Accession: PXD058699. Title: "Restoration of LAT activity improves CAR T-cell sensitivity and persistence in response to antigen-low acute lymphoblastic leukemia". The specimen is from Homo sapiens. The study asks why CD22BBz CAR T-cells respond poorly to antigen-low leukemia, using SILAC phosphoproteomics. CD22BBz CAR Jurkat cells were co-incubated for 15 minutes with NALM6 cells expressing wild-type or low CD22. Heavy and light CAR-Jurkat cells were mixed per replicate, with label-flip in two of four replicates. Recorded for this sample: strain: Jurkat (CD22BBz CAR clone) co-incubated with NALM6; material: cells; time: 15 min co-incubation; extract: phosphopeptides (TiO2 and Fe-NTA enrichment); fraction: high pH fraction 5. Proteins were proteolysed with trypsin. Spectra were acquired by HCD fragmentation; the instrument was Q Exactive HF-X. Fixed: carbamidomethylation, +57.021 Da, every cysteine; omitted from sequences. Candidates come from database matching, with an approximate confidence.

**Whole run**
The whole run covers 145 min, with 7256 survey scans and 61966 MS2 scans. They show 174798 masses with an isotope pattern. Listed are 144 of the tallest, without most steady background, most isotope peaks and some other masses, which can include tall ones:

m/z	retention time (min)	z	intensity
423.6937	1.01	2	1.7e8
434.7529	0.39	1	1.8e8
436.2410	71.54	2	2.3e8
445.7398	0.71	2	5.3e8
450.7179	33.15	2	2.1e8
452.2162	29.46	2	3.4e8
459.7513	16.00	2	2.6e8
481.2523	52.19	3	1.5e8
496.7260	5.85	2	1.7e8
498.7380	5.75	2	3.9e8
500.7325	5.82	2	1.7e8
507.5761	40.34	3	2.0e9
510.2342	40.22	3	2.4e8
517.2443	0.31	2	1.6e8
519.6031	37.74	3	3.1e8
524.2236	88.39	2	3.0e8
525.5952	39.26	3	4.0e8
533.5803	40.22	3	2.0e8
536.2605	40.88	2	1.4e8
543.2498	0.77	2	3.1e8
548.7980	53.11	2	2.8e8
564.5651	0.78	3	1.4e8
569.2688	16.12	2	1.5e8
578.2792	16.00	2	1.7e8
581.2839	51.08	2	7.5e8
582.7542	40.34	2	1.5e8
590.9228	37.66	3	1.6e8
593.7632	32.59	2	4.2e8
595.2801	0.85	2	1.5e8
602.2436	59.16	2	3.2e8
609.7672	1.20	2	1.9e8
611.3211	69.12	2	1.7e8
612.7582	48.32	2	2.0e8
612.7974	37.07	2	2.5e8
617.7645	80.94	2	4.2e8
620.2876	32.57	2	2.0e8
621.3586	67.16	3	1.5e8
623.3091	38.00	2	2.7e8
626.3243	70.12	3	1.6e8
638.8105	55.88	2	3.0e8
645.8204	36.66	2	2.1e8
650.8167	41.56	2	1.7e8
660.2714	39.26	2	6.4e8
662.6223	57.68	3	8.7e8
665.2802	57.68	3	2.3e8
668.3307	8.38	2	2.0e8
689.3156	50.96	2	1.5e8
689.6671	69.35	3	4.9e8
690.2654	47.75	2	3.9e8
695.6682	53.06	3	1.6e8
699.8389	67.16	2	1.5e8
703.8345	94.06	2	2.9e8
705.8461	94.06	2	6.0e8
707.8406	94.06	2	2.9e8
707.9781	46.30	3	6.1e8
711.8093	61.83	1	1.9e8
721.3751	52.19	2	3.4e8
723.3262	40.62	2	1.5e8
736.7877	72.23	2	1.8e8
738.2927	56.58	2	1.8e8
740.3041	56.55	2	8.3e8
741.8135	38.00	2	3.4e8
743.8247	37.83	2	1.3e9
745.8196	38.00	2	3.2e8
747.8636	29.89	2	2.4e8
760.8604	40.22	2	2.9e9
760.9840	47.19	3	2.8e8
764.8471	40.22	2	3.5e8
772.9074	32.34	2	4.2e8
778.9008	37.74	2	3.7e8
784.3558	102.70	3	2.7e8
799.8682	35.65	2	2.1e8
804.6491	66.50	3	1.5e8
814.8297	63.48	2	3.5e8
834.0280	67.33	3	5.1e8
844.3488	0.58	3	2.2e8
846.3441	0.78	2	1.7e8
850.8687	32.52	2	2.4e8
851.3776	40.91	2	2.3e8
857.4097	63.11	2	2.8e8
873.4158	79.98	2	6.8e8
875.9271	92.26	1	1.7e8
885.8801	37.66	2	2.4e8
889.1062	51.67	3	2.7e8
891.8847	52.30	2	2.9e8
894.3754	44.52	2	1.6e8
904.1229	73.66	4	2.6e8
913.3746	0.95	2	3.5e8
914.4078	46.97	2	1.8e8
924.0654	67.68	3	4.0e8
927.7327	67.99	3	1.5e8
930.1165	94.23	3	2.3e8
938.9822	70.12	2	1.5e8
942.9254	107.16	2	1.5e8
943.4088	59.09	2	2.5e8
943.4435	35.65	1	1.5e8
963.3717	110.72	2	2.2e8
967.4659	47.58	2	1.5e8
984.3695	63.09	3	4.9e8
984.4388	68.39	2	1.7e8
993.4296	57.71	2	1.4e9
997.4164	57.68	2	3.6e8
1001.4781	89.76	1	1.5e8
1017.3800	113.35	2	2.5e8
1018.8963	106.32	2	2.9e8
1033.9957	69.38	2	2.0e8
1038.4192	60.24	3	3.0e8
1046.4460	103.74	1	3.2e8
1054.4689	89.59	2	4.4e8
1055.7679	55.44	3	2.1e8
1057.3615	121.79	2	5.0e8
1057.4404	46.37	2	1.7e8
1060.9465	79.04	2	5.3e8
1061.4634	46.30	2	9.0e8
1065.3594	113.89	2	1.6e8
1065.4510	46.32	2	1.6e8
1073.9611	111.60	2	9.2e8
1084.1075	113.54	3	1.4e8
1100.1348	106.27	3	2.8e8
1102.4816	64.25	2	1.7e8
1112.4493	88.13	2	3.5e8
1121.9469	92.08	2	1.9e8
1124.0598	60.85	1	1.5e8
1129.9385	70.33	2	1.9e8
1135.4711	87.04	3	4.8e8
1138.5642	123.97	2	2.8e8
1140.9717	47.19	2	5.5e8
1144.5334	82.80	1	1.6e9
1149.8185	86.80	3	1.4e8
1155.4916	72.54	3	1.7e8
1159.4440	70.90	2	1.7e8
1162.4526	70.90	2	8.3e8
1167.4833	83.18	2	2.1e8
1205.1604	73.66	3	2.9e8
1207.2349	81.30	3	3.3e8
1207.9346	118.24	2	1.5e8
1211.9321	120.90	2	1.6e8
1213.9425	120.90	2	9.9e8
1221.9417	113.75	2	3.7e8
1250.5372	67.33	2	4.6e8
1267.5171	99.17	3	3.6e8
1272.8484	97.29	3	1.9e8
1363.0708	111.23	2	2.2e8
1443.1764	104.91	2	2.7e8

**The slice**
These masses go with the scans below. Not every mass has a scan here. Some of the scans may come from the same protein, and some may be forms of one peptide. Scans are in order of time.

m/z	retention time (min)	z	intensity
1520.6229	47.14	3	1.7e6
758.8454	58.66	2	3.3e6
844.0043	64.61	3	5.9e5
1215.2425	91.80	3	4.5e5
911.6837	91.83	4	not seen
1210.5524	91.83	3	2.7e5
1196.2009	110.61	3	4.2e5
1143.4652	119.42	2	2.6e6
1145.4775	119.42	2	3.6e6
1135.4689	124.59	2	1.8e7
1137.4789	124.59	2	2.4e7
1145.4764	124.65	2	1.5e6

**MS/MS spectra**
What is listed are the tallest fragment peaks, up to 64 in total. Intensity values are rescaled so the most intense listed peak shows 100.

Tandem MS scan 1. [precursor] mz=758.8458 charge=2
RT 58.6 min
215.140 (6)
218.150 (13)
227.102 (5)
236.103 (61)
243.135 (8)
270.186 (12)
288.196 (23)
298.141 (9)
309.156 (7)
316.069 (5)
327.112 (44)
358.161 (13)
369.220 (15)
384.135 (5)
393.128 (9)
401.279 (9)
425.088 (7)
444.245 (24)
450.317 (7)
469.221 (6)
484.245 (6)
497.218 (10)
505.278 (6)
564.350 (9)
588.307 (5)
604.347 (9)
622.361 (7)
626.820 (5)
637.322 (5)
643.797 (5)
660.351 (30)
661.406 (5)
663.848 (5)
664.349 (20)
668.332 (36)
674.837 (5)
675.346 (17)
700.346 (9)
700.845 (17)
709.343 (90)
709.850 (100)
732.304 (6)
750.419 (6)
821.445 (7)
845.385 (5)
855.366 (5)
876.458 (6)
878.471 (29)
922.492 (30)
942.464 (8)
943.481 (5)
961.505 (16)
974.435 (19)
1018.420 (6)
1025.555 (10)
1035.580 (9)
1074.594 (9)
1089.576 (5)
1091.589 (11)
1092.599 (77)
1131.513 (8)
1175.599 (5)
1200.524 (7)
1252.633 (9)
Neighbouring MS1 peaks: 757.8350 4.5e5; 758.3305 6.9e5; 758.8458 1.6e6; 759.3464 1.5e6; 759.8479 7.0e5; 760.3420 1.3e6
Assignment: S(+79.97)PCGLTEQYLHK(+4.03)
Reliability: almost certain
Source protein: Microtubule-associated protein 1A (MAP1A, P78559)
What each peak is:
215.140 (6) n/a
218.150 (13) n/a
227.102 (5) n/a
236.103 (61) n/a
243.135 (8) n/a
270.186 (12) y2-H2O
288.196 (23) y2
298.141 (9) n/a
309.156 (7) n/a
316.069 (5) n/a
327.112 (44) b3-H3PO4
358.161 (13) n/a
369.220 (15) n/a
384.135 (5) b4-H3PO4
393.128 (9) n/a
401.279 (9) y3
425.088 (7) b3
444.245 (24) n/a
450.317 (7) n/a
469.221 (6) n/a
484.245 (6) n/a
497.218 (10) b5-H3PO4
505.278 (6) n/a
564.350 (9) y4
588.307 (5) n/a
604.347 (9) n/a
622.361 (7) n/a
626.820 (5) y10^2
637.322 (5) n/a
643.797 (5) n/a
660.351 (30) n/a
661.406 (5) n/a
663.848 (5) n/a
664.349 (20) n/a
668.332 (36) n/a
674.837 (5) n/a
675.346 (17) y11^2
700.346 (9) n/a
700.845 (17) n/a
709.343 (90) n/a
709.850 (100) prec-H3PO4^2
732.304 (6) n/a
750.419 (6) n/a
821.445 (7) y6
845.385 (5) n/a
855.366 (5) b8-H3PO4
876.458 (6) n/a
878.471 (29) n/a
922.492 (30) y7
942.464 (8) n/a
943.481 (5) n/a
961.505 (16) n/a
974.435 (19) n/a
1018.420 (6) b9-H3PO4
1025.555 (10) n/a
1035.580 (9) y8
1074.594 (9) y9-H2O
1089.576 (5) n/a
1091.589 (11) n/a
1092.599 (77) y9
1131.513 (8) b10-H3PO4
1175.599 (5) n/a
1200.524 (7) n/a
1252.633 (9) y10

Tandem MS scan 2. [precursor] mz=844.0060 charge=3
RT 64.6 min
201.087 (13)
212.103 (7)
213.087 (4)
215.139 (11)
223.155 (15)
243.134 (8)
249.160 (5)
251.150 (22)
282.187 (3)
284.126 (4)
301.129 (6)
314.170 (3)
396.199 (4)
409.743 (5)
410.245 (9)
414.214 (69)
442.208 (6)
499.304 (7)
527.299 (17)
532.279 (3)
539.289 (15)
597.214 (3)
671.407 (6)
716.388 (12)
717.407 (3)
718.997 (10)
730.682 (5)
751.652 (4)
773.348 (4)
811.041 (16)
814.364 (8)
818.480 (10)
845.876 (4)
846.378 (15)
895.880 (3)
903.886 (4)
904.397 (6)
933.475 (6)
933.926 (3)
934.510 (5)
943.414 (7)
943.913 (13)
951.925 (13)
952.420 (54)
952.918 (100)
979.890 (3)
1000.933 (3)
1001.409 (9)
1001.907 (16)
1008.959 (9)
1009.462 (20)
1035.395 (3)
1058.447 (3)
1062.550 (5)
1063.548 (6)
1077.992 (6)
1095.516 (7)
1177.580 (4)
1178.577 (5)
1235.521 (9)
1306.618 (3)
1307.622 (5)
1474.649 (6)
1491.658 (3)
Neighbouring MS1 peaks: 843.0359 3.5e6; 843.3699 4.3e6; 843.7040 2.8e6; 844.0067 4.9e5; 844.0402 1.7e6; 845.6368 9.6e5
Assignment: AELEEMEEVHPSDEEEEDAT(+79.97)K(+4.03)
Reliability: about even
Could also be: AELEEMEEVHPS(+79.97)DEEEEDATK(+4.03), less likely
The doubt is over which residue is modified.
Source protein: Microtubule-associated protein 1A (MAP1A, P78559), if the peptide is right
What each peak is under the best match:
201.087 (13) b2
212.103 (7) n/a
213.087 (4) n/a
215.139 (11) n/a
223.155 (15) n/a
243.134 (8) n/a
249.160 (5) n/a
251.150 (22) n/a
282.187 (3) n/a
284.126 (4) n/a
301.129 (6) n/a
314.170 (3) b3
396.199 (4) n/a
409.743 (5) n/a
410.245 (9) n/a
414.214 (69) n/a
442.208 (6) n/a
499.304 (7) n/a
527.299 (17) n/a
532.279 (3) n/a
539.289 (15) n/a
597.214 (3) n/a
671.407 (6) n/a
716.388 (12) n/a
717.407 (3) n/a
718.997 (10) n/a
730.682 (5) n/a
751.652 (4) n/a
773.348 (4) n/a
811.041 (16) n/a
814.364 (8) n/a
818.480 (10) n/a
845.876 (4) n/a
846.378 (15) n/a
895.880 (3) n/a
903.886 (4) n/a
904.397 (6) n/a
933.475 (6) n/a
933.926 (3) n/a
934.510 (5) n/a
943.414 (7) n/a
943.913 (13) n/a
951.925 (13) n/a
952.420 (54) n/a
952.918 (100) n/a
979.890 (3) y16^2
1000.933 (3) n/a
1001.409 (9) n/a
1001.907 (16) n/a
1008.959 (9) n/a
1009.462 (20) n/a
1035.395 (3) y17-H2O^2
1058.447 (3) n/a
1062.550 (5) n/a
1063.548 (6) n/a
1077.992 (6) n/a
1095.516 (7) n/a
1177.580 (4) n/a
1178.577 (5) n/a
1235.521 (9) y11-H3PO4
1306.618 (3) n/a
1307.622 (5) n/a
1474.649 (6) n/a
1491.658 (3) n/a

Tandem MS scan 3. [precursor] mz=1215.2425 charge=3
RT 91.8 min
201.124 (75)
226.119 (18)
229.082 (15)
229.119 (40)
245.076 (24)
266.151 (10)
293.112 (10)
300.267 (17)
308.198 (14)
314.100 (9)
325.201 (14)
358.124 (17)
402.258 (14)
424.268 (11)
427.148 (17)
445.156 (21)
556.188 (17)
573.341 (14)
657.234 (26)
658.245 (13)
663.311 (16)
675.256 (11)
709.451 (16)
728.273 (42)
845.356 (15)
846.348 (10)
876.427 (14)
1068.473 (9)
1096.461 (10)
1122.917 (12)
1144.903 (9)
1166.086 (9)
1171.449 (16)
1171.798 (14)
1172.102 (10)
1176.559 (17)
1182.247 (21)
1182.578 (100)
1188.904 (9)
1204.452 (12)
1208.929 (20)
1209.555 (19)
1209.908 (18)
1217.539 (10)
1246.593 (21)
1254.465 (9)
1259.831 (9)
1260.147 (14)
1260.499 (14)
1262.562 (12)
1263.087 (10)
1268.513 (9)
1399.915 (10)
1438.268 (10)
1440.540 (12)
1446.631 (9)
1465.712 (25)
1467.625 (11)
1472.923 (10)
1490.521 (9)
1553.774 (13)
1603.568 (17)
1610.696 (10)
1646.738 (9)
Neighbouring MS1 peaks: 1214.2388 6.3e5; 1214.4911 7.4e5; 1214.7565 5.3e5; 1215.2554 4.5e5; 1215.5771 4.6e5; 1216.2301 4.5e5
Assignment: DR(+6.02)WPEVSPEDTQSLSLSEESPSK(+4.03)ETS(+79.97)LDVSSK(+4.03)
Reliability: less likely
Could also be: DR(+6.02)WPEVSPEDTQSLSLSEES(+79.97)PSK(+4.03)ETSLDVSSK(+4.03), less likely; DR(+6.02)WPEVSPEDTQSLSLSEESPS(+79.97)K(+4.03)ETSLDVSSK(+4.03), less likely; DR(+6.02)WPEVSPEDTQSLSLSEESPSK(+4.03)ET(+79.97)SLDVSSK(+4.03), less likely
The doubt is over which residue is modified.
Source protein: Microtubule-associated protein 1A (MAP1A, P78559), if the peptide is right
What each peak is under the best match:
201.124 (75) n/a
226.119 (18) n/a
229.082 (15) n/a
229.119 (40) n/a
245.076 (24) n/a
266.151 (10) n/a
293.112 (10) n/a
300.267 (17) n/a
308.198 (14) n/a
314.100 (9) n/a
325.201 (14) y3
358.124 (17) n/a
402.258 (14) n/a
424.268 (11) y4
427.148 (17) n/a
445.156 (21) n/a
556.188 (17) n/a
573.341 (14) n/a
657.234 (26) n/a
658.245 (13) n/a
663.311 (16) n/a
675.256 (11) n/a
709.451 (16) n/a
728.273 (42) n/a
845.356 (15) n/a
846.348 (10) n/a
876.427 (14) b7
1068.473 (9) n/a
1096.461 (10) n/a
1122.917 (12) n/a
1144.903 (9) n/a
1166.086 (9) n/a
1171.449 (16) n/a
1171.798 (14) n/a
1172.102 (10) n/a
1176.559 (17) n/a
1182.247 (21) n/a
1182.578 (100) prec-H3PO4^3
1188.904 (9) n/a
1204.452 (12) n/a
1208.929 (20) n/a
1209.555 (19) prec-NH3^3
1209.908 (18) n/a
1217.539 (10) b10
1246.593 (21) n/a
1254.465 (9) n/a
1259.831 (9) n/a
1260.147 (14) n/a
1260.499 (14) n/a
1262.562 (12) y23-H2O^2
1263.087 (10) y23-NH3^2
1268.513 (9) n/a
1399.915 (10) n/a
1438.268 (10) n/a
1440.540 (12) n/a
1446.631 (9) b12
1465.712 (25) n/a
1467.625 (11) n/a
1472.923 (10) n/a
1490.521 (9) n/a
1553.774 (13) n/a
1603.568 (17) n/a
1610.696 (10) b28^2
1646.738 (9) b14

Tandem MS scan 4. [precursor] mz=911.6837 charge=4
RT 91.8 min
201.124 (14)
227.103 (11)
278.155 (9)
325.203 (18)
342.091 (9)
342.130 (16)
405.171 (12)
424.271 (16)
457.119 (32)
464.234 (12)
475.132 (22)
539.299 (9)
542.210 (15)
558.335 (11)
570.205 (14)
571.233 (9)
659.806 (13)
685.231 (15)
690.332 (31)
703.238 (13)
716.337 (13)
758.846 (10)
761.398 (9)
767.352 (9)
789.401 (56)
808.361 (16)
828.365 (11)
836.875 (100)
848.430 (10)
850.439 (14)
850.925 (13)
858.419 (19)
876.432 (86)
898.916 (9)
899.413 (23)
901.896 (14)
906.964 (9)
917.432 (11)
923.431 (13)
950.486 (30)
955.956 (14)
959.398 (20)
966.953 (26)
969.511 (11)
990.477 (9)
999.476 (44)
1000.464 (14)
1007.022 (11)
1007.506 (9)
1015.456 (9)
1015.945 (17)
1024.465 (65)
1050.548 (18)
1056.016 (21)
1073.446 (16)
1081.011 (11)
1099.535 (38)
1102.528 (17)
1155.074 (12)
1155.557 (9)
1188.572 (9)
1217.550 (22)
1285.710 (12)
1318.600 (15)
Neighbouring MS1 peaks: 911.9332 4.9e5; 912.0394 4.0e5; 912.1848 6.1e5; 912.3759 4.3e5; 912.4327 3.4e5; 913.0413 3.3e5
Assignment: DR(+6.02)WPEVSPEDTQSLSLSEES(+79.97)PSK(+4.03)ETSLDVSSK(+4.03)
Reliability: highly likely
Could also be: DR(+6.02)WPEVSPEDTQSLSLS(+79.97)EESPSK(+4.03)ETSLDVSSK(+4.03), less likely
The doubt is over which residue is modified.
Source protein: Microtubule-associated protein 1A (MAP1A, P78559)
What each peak is under the best match:
201.124 (14) SL internal
227.103 (11) PE internal
278.155 (9) b2
325.203 (18) y3
342.091 (9) n/a
342.130 (16) PED internal
405.171 (12) n/a
424.271 (16) y4
457.119 (32) n/a
464.234 (12) b3
475.132 (22) n/a
539.299 (9) y5
542.210 (15) n/a
558.335 (11) n/a
570.205 (14) n/a
571.233 (9) PEDTQ internal
659.806 (13) b11^2
685.231 (15) n/a
690.332 (31) b5
703.238 (13) n/a
716.337 (13) n/a
758.846 (10) n/a
761.398 (9) n/a
767.352 (9) b13^2
789.401 (56) b6
808.361 (16) n/a
828.365 (11) n/a
836.875 (100) n/a
848.430 (10) n/a
850.439 (14) n/a
850.925 (13) n/a
858.419 (19) b7-H2O
876.432 (86) b7
898.916 (9) n/a
899.413 (23) y16^2
901.896 (14) n/a
906.964 (9) y17-H3PO4^2
917.432 (11) n/a
923.431 (13) y25^3
950.486 (30) y18-H3PO4^2
955.956 (14) y17^2
959.398 (20) n/a
966.953 (26) n/a
969.511 (11) y9
990.477 (9) y18-H2O^2
999.476 (44) y18^2
1000.464 (14) n/a
1007.022 (11) y19-H3PO4^2
1007.506 (9) n/a
1015.456 (9) n/a
1015.945 (17) n/a
1024.465 (65) n/a
1050.548 (18) y20-H3PO4^2
1056.016 (21) y19^2
1073.446 (16) n/a
1081.011 (11) n/a
1099.535 (38) y20^2
1102.528 (17) b9
1155.074 (12) n/a
1155.557 (9) n/a
1188.572 (9) n/a
1217.550 (22) b10
1285.710 (12) y12
1318.600 (15) b11

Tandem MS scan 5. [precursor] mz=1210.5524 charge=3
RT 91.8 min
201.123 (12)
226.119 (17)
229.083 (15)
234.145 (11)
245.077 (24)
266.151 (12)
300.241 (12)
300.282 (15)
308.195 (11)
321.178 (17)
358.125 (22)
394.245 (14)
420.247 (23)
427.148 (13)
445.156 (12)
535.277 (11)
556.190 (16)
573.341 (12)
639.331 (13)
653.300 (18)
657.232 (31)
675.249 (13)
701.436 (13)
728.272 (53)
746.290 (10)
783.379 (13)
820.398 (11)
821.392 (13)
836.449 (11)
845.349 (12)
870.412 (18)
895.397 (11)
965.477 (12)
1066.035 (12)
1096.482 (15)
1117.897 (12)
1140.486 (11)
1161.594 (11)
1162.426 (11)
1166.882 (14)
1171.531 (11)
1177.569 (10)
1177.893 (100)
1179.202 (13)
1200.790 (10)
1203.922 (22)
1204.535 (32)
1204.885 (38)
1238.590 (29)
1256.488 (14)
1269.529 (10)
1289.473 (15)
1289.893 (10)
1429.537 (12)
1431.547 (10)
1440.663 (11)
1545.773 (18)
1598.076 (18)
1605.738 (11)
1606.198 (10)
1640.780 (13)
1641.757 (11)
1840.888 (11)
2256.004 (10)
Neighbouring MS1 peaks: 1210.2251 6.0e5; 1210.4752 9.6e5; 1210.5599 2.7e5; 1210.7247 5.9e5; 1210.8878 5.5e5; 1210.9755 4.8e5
Assignment: DRWPEVSPEDTQSLSLSEES(+79.97)PSKETSLDVSSK
Reliability: more likely than not
Could also be: DRWPEVSPEDTQSLSLS(+79.97)EESPSKETSLDVSSK, less likely; DRWPEVSPEDTQSLSLSEESPS(+79.97)KETSLDVSSK, less likely
The doubt is over which residue is modified.
Source protein: Microtubule-associated protein 1A (MAP1A, P78559)
What each peak is under the best match:
201.123 (12) n/a
226.119 (17) n/a
229.083 (15) n/a
234.145 (11) y2
245.077 (24) n/a
266.151 (12) n/a
300.241 (12) n/a
300.282 (15) n/a
308.195 (11) n/a
321.178 (17) y3
358.125 (22) n/a
394.245 (14) n/a
420.247 (23) y4
427.148 (13) n/a
445.156 (12) n/a
535.277 (11) y5
556.190 (16) n/a
573.341 (12) n/a
639.331 (13) y12^2
653.300 (18) n/a
657.232 (31) n/a
675.249 (13) n/a
701.436 (13) n/a
728.272 (53) n/a
746.290 (10) n/a
783.379 (13) b6
820.398 (11) n/a
821.392 (13) n/a
836.449 (11) y8
845.349 (12) n/a
870.412 (18) b7
895.397 (11) y16^2
965.477 (12) y9
1066.035 (12) n/a
1096.482 (15) n/a
1117.897 (12) n/a
1140.486 (11) n/a
1161.594 (11) n/a
1162.426 (11) n/a
1166.882 (14) n/a
1171.531 (11) n/a
1177.569 (10) n/a
1177.893 (100) prec-H3PO4^3
1179.202 (13) n/a
1200.790 (10) n/a
1203.922 (22) n/a
1204.535 (32) prec-H2O^3
1204.885 (38) prec-NH3^3
1238.590 (29) n/a
1256.488 (14) n/a
1269.529 (10) n/a
1289.473 (15) n/a
1289.893 (10) n/a
1429.537 (12) n/a
1431.547 (10) n/a
1440.663 (11) b12
1545.773 (18) n/a
1598.076 (18) n/a
1605.738 (11) n/a
1606.198 (10) n/a
1640.780 (13) b14
1641.757 (11) n/a
1840.888 (11) b16
2256.004 (10) n/a

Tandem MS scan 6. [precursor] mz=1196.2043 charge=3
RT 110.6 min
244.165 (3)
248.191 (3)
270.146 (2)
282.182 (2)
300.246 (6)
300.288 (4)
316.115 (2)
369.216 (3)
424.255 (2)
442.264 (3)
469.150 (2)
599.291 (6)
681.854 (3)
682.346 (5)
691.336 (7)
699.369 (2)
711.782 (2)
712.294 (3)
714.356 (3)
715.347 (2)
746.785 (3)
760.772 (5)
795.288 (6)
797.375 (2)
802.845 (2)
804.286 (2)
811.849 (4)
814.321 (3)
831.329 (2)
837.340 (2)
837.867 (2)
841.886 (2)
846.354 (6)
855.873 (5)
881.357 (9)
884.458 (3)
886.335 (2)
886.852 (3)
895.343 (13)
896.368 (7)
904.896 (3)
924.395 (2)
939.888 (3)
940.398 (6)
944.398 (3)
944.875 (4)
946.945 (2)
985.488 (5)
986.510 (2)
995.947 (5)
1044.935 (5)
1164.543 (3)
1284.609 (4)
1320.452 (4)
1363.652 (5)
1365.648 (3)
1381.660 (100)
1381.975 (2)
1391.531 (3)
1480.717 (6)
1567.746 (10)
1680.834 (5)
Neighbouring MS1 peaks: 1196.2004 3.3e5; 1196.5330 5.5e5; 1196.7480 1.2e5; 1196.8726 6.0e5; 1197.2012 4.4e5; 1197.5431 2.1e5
Assignment: YPDRS(+79.97)LS(+79.97)PEDAESLSVLSVPSPDTANQEPTPK
Reliability: almost certain
Source protein: Microtubule-associated protein 1A (MAP1A, P78559)
What each peak is:
244.165 (3) y2
248.191 (3) n/a
270.146 (2) n/a
282.182 (2) n/a
300.246 (6) n/a
300.288 (4) n/a
316.115 (2) EDA internal
369.216 (3) n/a
424.255 (2) y4-H2O
442.264 (3) y4
469.150 (2) n/a
599.291 (6) y11^2
681.854 (3) n/a
682.346 (5) y6-NH3
691.336 (7) y13^2
699.369 (2) y6
711.782 (2) b12-H3PO4^2
712.294 (3) n/a
714.356 (3) b6-H3PO4
715.347 (2) n/a
746.785 (3) n/a
760.772 (5) b12^2
795.288 (6) b13-H2O^2
797.375 (2) n/a
802.845 (2) n/a
804.286 (2) b13^2
811.849 (4) b14-H3PO4^2
814.321 (3) n/a
831.329 (2) n/a
837.340 (2) n/a
837.867 (2) n/a
841.886 (2) n/a
846.354 (6) n/a
855.873 (5) n/a
881.357 (9) b7-H3PO4
884.458 (3) y8
886.335 (2) n/a
886.852 (3) n/a
895.343 (13) b15-H2O^2
896.368 (7) n/a
904.896 (3) b16-H3PO4^2
924.395 (2) n/a
939.888 (3) n/a
940.398 (6) n/a
944.398 (3) n/a
944.875 (4) b16-H2O^2
946.945 (2) n/a
985.488 (5) y9
986.510 (2) n/a
995.947 (5) n/a
1044.935 (5) b18-H2O^2
1164.543 (3) n/a
1284.609 (4) y12
1320.452 (4) b10
1363.652 (5) y13-H2O
1365.648 (3) n/a
1381.660 (100) y13
1381.975 (2) n/a
1391.531 (3) n/a
1480.717 (6) y14
1567.746 (10) y15
1680.834 (5) y16

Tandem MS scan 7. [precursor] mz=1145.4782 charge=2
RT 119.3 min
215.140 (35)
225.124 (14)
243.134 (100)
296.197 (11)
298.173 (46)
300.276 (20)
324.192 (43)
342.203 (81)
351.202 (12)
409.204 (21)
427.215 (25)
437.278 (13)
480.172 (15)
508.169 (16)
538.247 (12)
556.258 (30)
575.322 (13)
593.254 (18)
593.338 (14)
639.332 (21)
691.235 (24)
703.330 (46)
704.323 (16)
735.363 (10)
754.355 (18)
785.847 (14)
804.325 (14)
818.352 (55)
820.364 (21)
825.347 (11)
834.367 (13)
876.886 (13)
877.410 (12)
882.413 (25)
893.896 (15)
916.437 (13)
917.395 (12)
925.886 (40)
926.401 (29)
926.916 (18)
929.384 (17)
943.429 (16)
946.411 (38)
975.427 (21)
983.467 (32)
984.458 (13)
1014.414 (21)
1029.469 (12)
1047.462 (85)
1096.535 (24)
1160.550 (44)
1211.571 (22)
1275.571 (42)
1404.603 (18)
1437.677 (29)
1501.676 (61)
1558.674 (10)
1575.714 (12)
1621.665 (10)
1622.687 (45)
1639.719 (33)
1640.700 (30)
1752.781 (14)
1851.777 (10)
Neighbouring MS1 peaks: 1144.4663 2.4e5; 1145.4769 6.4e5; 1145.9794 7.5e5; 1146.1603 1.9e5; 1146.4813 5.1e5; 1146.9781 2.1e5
Assignment: ELVLS(+79.97)S(+79.97)PEDLTQDFEEM(+15.99)K(+4.03)
Reliability: almost certain
Source protein: Microtubule-associated protein 1A (MAP1A, P78559)
What each peak is:
215.140 (35) a2
225.124 (14) b2-H2O
243.134 (100) b2
296.197 (11) n/a
298.173 (46) y2
300.276 (20) n/a
324.192 (43) b3-H2O
342.203 (81) b3
351.202 (12) n/a
409.204 (21) y3-H2O
427.215 (25) y3
437.278 (13) b4-H2O
480.172 (15) n/a
508.169 (16) n/a
538.247 (12) y4-H2O
556.258 (30) y4
575.322 (13) n/a
593.254 (18) n/a
593.338 (14) n/a
639.332 (21) y5-CH4SO
691.235 (24) n/a
703.330 (46) y5
704.323 (16) n/a
735.363 (10) n/a
754.355 (18) y6-CH4SO
785.847 (14) y13-H3PO4^2
804.325 (14) n/a
818.352 (55) y6
820.364 (21) n/a
825.347 (11) n/a
834.367 (13) n/a
876.886 (13) n/a
877.410 (12) n/a
882.413 (25) y7-CH4SO
893.896 (15) n/a
916.437 (13) n/a
917.395 (12) b8-H3PO4
925.886 (40) y15-H3PO4^2
926.401 (29) n/a
926.916 (18) n/a
929.384 (17) y7-NH3
943.429 (16) n/a
946.411 (38) y7
975.427 (21) y16-H3PO4^2
983.467 (32) y8-CH4SO
984.458 (13) n/a
1014.414 (21) n/a
1029.469 (12) n/a
1047.462 (85) y8
1096.535 (24) n/a
1160.550 (44) y9
1211.571 (22) y10-CH4SO
1275.571 (42) y10
1404.603 (18) y11
1437.677 (29) y12-CH4SO
1501.676 (61) y12
1558.674 (10) n/a
1575.714 (12) n/a
1621.665 (10) n/a
1622.687 (45) n/a
1639.719 (33) n/a
1640.700 (30) n/a
1752.781 (14) n/a
1851.777 (10) n/a

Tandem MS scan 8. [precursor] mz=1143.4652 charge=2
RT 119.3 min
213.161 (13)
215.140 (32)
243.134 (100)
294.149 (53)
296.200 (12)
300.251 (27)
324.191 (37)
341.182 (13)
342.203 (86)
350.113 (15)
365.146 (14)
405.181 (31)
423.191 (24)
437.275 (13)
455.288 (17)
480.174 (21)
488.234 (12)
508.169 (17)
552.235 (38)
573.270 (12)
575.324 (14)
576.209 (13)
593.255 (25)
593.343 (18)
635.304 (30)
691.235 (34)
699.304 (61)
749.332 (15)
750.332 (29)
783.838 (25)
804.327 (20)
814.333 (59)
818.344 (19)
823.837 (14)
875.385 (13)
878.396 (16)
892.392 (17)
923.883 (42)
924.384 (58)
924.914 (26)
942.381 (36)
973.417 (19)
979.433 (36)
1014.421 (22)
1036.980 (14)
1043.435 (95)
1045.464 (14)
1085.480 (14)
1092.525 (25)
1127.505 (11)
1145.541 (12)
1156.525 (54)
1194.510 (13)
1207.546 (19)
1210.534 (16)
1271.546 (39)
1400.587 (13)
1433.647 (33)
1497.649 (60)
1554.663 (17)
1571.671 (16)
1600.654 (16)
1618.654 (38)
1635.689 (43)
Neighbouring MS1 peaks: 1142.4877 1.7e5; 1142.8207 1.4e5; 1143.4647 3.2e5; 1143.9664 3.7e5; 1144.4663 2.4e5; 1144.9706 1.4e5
Relative to scan 7, this peptide measures about 4.03 Da lighter. The peaks in common include scan 7's b2 and b3. Moved by the same mass: that scan's y2 to 294.149, y3 to 423.191, y4 to 552.235, y5 to 699.304, y6 to 814.333.
Assignment: ELVLS(+79.97)S(+79.97)PEDLTQDFEEM(+15.99)K
Reliability: almost certain
Source protein: Microtubule-associated protein 1A (MAP1A, P78559)
What each peak is:
213.161 (13) LV internal
215.140 (32) a2
243.134 (100) b2
294.149 (53) y2
296.200 (12) n/a
300.251 (27) n/a
324.191 (37) b3-H2O
341.182 (13) n/a
342.203 (86) b3
350.113 (15) n/a
365.146 (14) n/a
405.181 (31) y3-H2O
423.191 (24) y3
437.275 (13) b4-H2O
455.288 (17) b4
480.174 (21) n/a
488.234 (12) y4-CH4SO
508.169 (17) n/a
552.235 (38) y4
573.270 (12) n/a
575.324 (14) n/a
576.209 (13) n/a
593.255 (25) n/a
593.343 (18) n/a
635.304 (30) y5-CH4SO
691.235 (34) n/a
699.304 (61) y5
749.332 (15) y12^2
750.332 (29) y6-CH4SO
783.838 (25) y13-H3PO4^2
804.327 (20) n/a
814.333 (59) y6
818.344 (19) n/a
823.837 (14) n/a
875.385 (13) n/a
878.396 (16) y7-CH4SO
892.392 (17) n/a
923.883 (42) y15-H3PO4^2
924.384 (58) y7-H2O
924.914 (26) n/a
942.381 (36) y7
973.417 (19) y16-H3PO4^2
979.433 (36) y8-CH4SO
1014.421 (22) n/a
1036.980 (14) n/a
1043.435 (95) y8
1045.464 (14) n/a
1085.480 (14) n/a
1092.525 (25) y9-CH4SO
1127.505 (11) n/a
1145.541 (12) n/a
1156.525 (54) y9
1194.510 (13) n/a
1207.546 (19) y10-CH4SO
1210.534 (16) n/a
1271.546 (39) y10
1400.587 (13) y11
1433.647 (33) y12-CH4SO
1497.649 (60) y12
1554.663 (17) n/a
1571.671 (16) n/a
1600.654 (16) y13-CH4SO
1618.654 (38) n/a
1635.689 (43) n/a

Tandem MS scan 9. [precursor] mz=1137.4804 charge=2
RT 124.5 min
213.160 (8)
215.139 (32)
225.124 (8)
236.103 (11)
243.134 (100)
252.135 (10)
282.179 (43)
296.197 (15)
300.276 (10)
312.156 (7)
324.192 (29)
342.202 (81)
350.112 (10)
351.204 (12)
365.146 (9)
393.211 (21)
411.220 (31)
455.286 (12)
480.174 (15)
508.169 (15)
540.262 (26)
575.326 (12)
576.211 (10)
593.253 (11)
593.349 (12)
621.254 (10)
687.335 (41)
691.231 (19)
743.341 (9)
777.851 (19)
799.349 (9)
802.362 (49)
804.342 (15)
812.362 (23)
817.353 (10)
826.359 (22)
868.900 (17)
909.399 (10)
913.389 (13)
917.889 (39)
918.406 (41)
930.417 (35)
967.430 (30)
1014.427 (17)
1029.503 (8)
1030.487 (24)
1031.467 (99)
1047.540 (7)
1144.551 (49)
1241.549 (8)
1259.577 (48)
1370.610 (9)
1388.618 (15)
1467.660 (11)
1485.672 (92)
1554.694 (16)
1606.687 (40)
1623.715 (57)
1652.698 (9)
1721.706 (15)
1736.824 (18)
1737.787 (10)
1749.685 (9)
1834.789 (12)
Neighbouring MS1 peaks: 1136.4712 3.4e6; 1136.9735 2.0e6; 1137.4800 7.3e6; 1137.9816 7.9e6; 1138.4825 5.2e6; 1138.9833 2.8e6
Compared with scan 7, this peptide measures about 16.00 Da lighter. The peaks in common include scan 7's b2 and b3. Moved by the same mass: that scan's y2 to 282.179, y3 to 411.220, y4 to 540.262, y5 to 687.335, y6 to 802.362.
Assignment: ELVLS(+79.97)S(+79.97)PEDLTQDFEEMK(+4.03)
Reliability: almost certain
Source protein: Microtubule-associated protein 1A (MAP1A, P78559)
What each peak is:
213.160 (8) LV internal
215.139 (32) a2
225.124 (8) b2-H2O
236.103 (11) n/a
243.134 (100) b2
252.135 (10) n/a
282.179 (43) y2
296.197 (15) n/a
300.276 (10) n/a
312.156 (7) n/a
324.192 (29) b3-H2O
342.202 (81) b3
350.112 (10) n/a
351.204 (12) n/a
365.146 (9) n/a
393.211 (21) y3-H2O
411.220 (31) y3
455.286 (12) b4
480.174 (15) n/a
508.169 (15) n/a
540.262 (26) y4
575.326 (12) n/a
576.211 (10) n/a
593.253 (11) n/a
593.349 (12) n/a
621.254 (10) n/a
687.335 (41) y5
691.231 (19) n/a
743.341 (9) y12^2
777.851 (19) y13-H3PO4^2
799.349 (9) n/a
802.362 (49) y6
804.342 (15) n/a
812.362 (23) n/a
817.353 (10) n/a
826.359 (22) n/a
868.900 (17) n/a
909.399 (10) n/a
913.389 (13) y7-NH3
917.889 (39) y15-H3PO4^2
918.406 (41) n/a
930.417 (35) y7
967.430 (30) y16-H3PO4^2
1014.427 (17) n/a
1029.503 (8) n/a
1030.487 (24) n/a
1031.467 (99) y8
1047.540 (7) n/a
1144.551 (49) y9
1241.549 (8) n/a
1259.577 (48) y10
1370.610 (9) y11-H2O
1388.618 (15) y11
1467.660 (11) y12-H2O
1485.672 (92) y12
1554.694 (16) y13-H3PO4
1606.687 (40) n/a
1623.715 (57) n/a
1652.698 (9) n/a
1721.706 (15) y14-H3PO4
1736.824 (18) n/a
1737.787 (10) n/a
1749.685 (9) n/a
1834.789 (12) y15-H3PO4

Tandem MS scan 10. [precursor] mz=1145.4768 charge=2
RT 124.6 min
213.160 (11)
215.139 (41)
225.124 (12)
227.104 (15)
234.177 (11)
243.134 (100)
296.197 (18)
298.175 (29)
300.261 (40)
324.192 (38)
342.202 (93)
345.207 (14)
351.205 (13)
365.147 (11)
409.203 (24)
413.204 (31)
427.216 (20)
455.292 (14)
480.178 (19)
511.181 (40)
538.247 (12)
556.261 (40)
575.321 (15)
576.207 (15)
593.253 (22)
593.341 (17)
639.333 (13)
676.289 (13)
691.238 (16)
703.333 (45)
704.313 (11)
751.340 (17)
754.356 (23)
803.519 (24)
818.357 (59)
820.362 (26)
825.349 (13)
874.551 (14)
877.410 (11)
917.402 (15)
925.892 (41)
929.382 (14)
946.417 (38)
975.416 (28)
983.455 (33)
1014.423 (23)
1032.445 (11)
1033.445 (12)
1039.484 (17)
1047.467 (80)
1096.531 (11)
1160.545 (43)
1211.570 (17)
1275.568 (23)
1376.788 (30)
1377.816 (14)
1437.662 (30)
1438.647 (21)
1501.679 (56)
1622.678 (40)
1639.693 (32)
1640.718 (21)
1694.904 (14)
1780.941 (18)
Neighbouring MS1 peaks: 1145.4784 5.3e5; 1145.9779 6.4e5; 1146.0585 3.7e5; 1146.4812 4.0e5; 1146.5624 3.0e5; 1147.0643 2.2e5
Same precursor as scan 7, but 5 min later. Recurring here: that scan's y4, y5, y6, y7, y8, y9, y10 and y12.
Assignment: ELVLS(+79.97)S(+79.97)PEDLTQDFEEM(+15.99)K(+4.03)
Reliability: almost certain
Source protein: Microtubule-associated protein 1A (MAP1A, P78559)
What each peak is:
213.160 (11) LV internal
215.139 (41) a2
225.124 (12) b2-H2O
227.104 (15) PE internal
234.177 (11) y2-CH4SO
243.134 (100) b2
296.197 (18) n/a
298.175 (29) y2
300.261 (40) n/a
324.192 (38) b3-H2O
342.202 (93) b3
345.207 (14) n/a
351.205 (13) n/a
365.147 (11) n/a
409.203 (24) y3-H2O
413.204 (31) n/a
427.216 (20) y3
455.292 (14) b4
480.178 (19) n/a
511.181 (40) n/a
538.247 (12) y4-H2O
556.261 (40) y4
575.321 (15) n/a
576.207 (15) n/a
593.253 (22) n/a
593.341 (17) n/a
639.333 (13) y5-CH4SO
676.289 (13) n/a
691.238 (16) n/a
703.333 (45) y5
704.313 (11) n/a
751.340 (17) y12^2
754.356 (23) y6-CH4SO
803.519 (24) n/a
818.357 (59) y6
820.362 (26) n/a
825.349 (13) n/a
874.551 (14) n/a
877.410 (11) n/a
917.402 (15) b8-H3PO4
925.892 (41) y15-H3PO4^2
929.382 (14) y7-NH3
946.417 (38) y7
975.416 (28) y16-H3PO4^2
983.455 (33) n/a
1014.423 (23) n/a
1032.445 (11) b9-H3PO4
1033.445 (12) b9-H3PO4 M+1
1039.484 (17) n/a
1047.467 (80) y8
1096.531 (11) n/a
1160.545 (43) y9
1211.570 (17) y10-CH4SO
1275.568 (23) y10
1376.788 (30) n/a
1377.816 (14) n/a
1437.662 (30) n/a
1438.647 (21) n/a
1501.679 (56) y12
1622.678 (40) n/a
1639.693 (32) n/a
1640.718 (21) n/a
1694.904 (14) n/a
1780.941 (18) n/a

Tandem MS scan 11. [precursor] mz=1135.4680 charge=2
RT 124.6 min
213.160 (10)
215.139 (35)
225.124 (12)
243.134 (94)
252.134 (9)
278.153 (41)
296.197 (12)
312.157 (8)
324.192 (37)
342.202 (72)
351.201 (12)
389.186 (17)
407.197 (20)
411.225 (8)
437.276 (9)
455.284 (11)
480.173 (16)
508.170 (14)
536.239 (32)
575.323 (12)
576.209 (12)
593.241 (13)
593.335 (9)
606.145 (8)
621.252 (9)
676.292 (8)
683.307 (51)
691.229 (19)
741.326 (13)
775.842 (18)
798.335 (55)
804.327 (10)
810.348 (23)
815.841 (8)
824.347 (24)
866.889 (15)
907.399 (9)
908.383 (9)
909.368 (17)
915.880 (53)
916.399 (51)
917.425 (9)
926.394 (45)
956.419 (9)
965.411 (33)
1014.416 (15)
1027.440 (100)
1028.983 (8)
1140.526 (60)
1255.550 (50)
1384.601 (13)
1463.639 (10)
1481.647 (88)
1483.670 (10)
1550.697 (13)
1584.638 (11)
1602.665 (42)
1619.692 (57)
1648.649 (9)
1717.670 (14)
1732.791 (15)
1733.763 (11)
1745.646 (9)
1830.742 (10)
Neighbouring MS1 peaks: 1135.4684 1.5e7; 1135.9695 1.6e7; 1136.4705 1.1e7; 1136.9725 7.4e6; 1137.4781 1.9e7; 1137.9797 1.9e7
Against scan 9, this peptide measures about 4.02 Da lighter. The peaks in common include scan 9's b2, b3 and b4. Shifted by that mass: scan 9's y2 to 278.153, y3 to 407.197, y4 to 536.239, y5 to 683.307, y6 to 798.335.
Assignment: ELVLS(+79.97)S(+79.97)PEDLTQDFEEMK
Reliability: almost certain
Source protein: Microtubule-associated protein 1A (MAP1A, P78559)
What each peak is:
213.160 (10) LV internal
215.139 (35) a2
225.124 (12) b2-H2O
243.134 (94) b2
252.134 (9) n/a
278.153 (41) y2
296.197 (12) n/a
312.157 (8) n/a
324.192 (37) b3-H2O
342.202 (72) b3
351.201 (12) n/a
389.186 (17) y3-H2O
407.197 (20) y3
411.225 (8) n/a
437.276 (9) b4-H2O
455.284 (11) b4
480.173 (16) n/a
508.170 (14) n/a
536.239 (32) y4
575.323 (12) n/a
576.209 (12) n/a
593.241 (13) n/a
593.335 (9) n/a
606.145 (8) n/a
621.252 (9) n/a
676.292 (8) n/a
683.307 (51) y5
691.229 (19) n/a
741.326 (13) y12^2
775.842 (18) y13-H3PO4^2
798.335 (55) y6
804.327 (10) n/a
810.348 (23) n/a
815.841 (8) n/a
824.347 (24) n/a
866.889 (15) n/a
907.399 (9) n/a
908.383 (9) y7-H2O
909.368 (17) y7-NH3
915.880 (53) y15-H3PO4^2
916.399 (51) n/a
917.425 (9) n/a
926.394 (45) y7
956.419 (9) n/a
965.411 (33) y16-H3PO4^2
1014.416 (15) n/a
1027.440 (100) y8
1028.983 (8) n/a
1140.526 (60) y9
1255.550 (50) y10
1384.601 (13) y11
1463.639 (10) y12-H2O
1481.647 (88) y12
1483.670 (10) n/a
1550.697 (13) n/a
1584.638 (11) n/a
1602.665 (42) n/a
1619.692 (57) n/a
1648.649 (9) y13
1717.670 (14) b14-NH3
1732.791 (15) n/a
1733.763 (11) n/a
1745.646 (9) n/a
1830.742 (10) y15-H3PO4

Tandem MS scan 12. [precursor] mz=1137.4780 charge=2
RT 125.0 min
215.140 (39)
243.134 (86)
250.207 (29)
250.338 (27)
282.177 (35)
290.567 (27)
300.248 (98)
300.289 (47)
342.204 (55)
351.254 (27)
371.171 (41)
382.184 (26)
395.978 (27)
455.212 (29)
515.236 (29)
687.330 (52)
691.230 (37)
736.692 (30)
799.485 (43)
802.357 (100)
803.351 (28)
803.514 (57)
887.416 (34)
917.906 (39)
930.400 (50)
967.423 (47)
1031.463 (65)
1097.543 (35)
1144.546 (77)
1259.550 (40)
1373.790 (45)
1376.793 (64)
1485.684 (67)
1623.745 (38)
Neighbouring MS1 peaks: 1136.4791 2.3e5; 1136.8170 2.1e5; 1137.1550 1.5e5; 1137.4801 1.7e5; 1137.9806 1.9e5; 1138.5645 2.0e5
Same precursor as scan 9 and at about the same time. Shared peaks include that scan's b3, y2, y5, y6, y7, y8, y9 and y12.
Assignment: ELVLS(+79.97)S(+79.97)PEDLTQDFEEMK(+4.03)
Reliability: almost certain
Source protein: Microtubule-associated protein 1A (MAP1A, P78559)
What each peak is:
215.140 (39) a2
243.134 (86) b2
250.207 (29) n/a
250.338 (27) n/a
282.177 (35) y2
290.567 (27) n/a
300.248 (98) n/a
300.289 (47) n/a
342.204 (55) b3
351.254 (27) n/a
371.171 (41) n/a
382.184 (26) n/a
395.978 (27) n/a
455.212 (29) PEDL internal
515.236 (29) n/a
687.330 (52) y5
691.230 (37) n/a
736.692 (30) n/a
799.485 (43) n/a
802.357 (100) y6
803.351 (28) n/a
803.514 (57) n/a
887.416 (34) n/a
917.906 (39) y15-H3PO4^2
930.400 (50) y7
967.423 (47) y16-H3PO4^2
1031.463 (65) y8
1097.543 (35) n/a
1144.546 (77) y9
1259.550 (40) n/a
1373.790 (45) n/a
1376.793 (64) n/a
1485.684 (67) y12
1623.745 (38) n/a

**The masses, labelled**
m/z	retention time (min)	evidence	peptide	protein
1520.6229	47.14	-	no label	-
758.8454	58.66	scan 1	S(+79.97)PCGLTEQYLHK(+4.03)	MAP1A
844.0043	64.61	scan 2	AELEEMEEVHPSDEEEEDAT(+79.97)K(+4.03) (only a guess)	MAP1A, if the peptide is right
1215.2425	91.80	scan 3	DR(+6.02)WPEVSPEDTQSLSLSEESPSK(+4.03)ETS(+79.97)LDVSSK(+4.03) (only a guess)	MAP1A, if the peptide is right
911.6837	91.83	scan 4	DR(+6.02)WPEVSPEDTQSLSLSEES(+79.97)PSK(+4.03)ETSLDVSSK(+4.03) (site uncertain)	MAP1A
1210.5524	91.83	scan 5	DRWPEVSPEDTQSLSLSEES(+79.97)PSKETSLDVSSK (site uncertain)	MAP1A
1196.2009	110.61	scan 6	YPDRS(+79.97)LS(+79.97)PEDAESLSVLSVPSPDTANQEPTPK	MAP1A
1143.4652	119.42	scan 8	ELVLS(+79.97)S(+79.97)PEDLTQDFEEM(+15.99)K	MAP1A
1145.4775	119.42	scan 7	ELVLS(+79.97)S(+79.97)PEDLTQDFEEM(+15.99)K(+4.03)	MAP1A
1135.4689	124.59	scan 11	ELVLS(+79.97)S(+79.97)PEDLTQDFEEMK	MAP1A
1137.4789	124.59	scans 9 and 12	ELVLS(+79.97)S(+79.97)PEDLTQDFEEMK(+4.03)	MAP1A
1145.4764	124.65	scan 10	ELVLS(+79.97)S(+79.97)PEDLTQDFEEM(+15.99)K(+4.03)	MAP1A

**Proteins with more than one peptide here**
- Scans 1, 4, 5, 6, 7, 8, 9, 10, 11 and 12: 4 peptides of Microtubule-associated protein 1A (MAP1A, P78559). These scans cover residues 522-539 and 1140-1215 of its 2803 residues. Scans 2 and 3 may belong here too.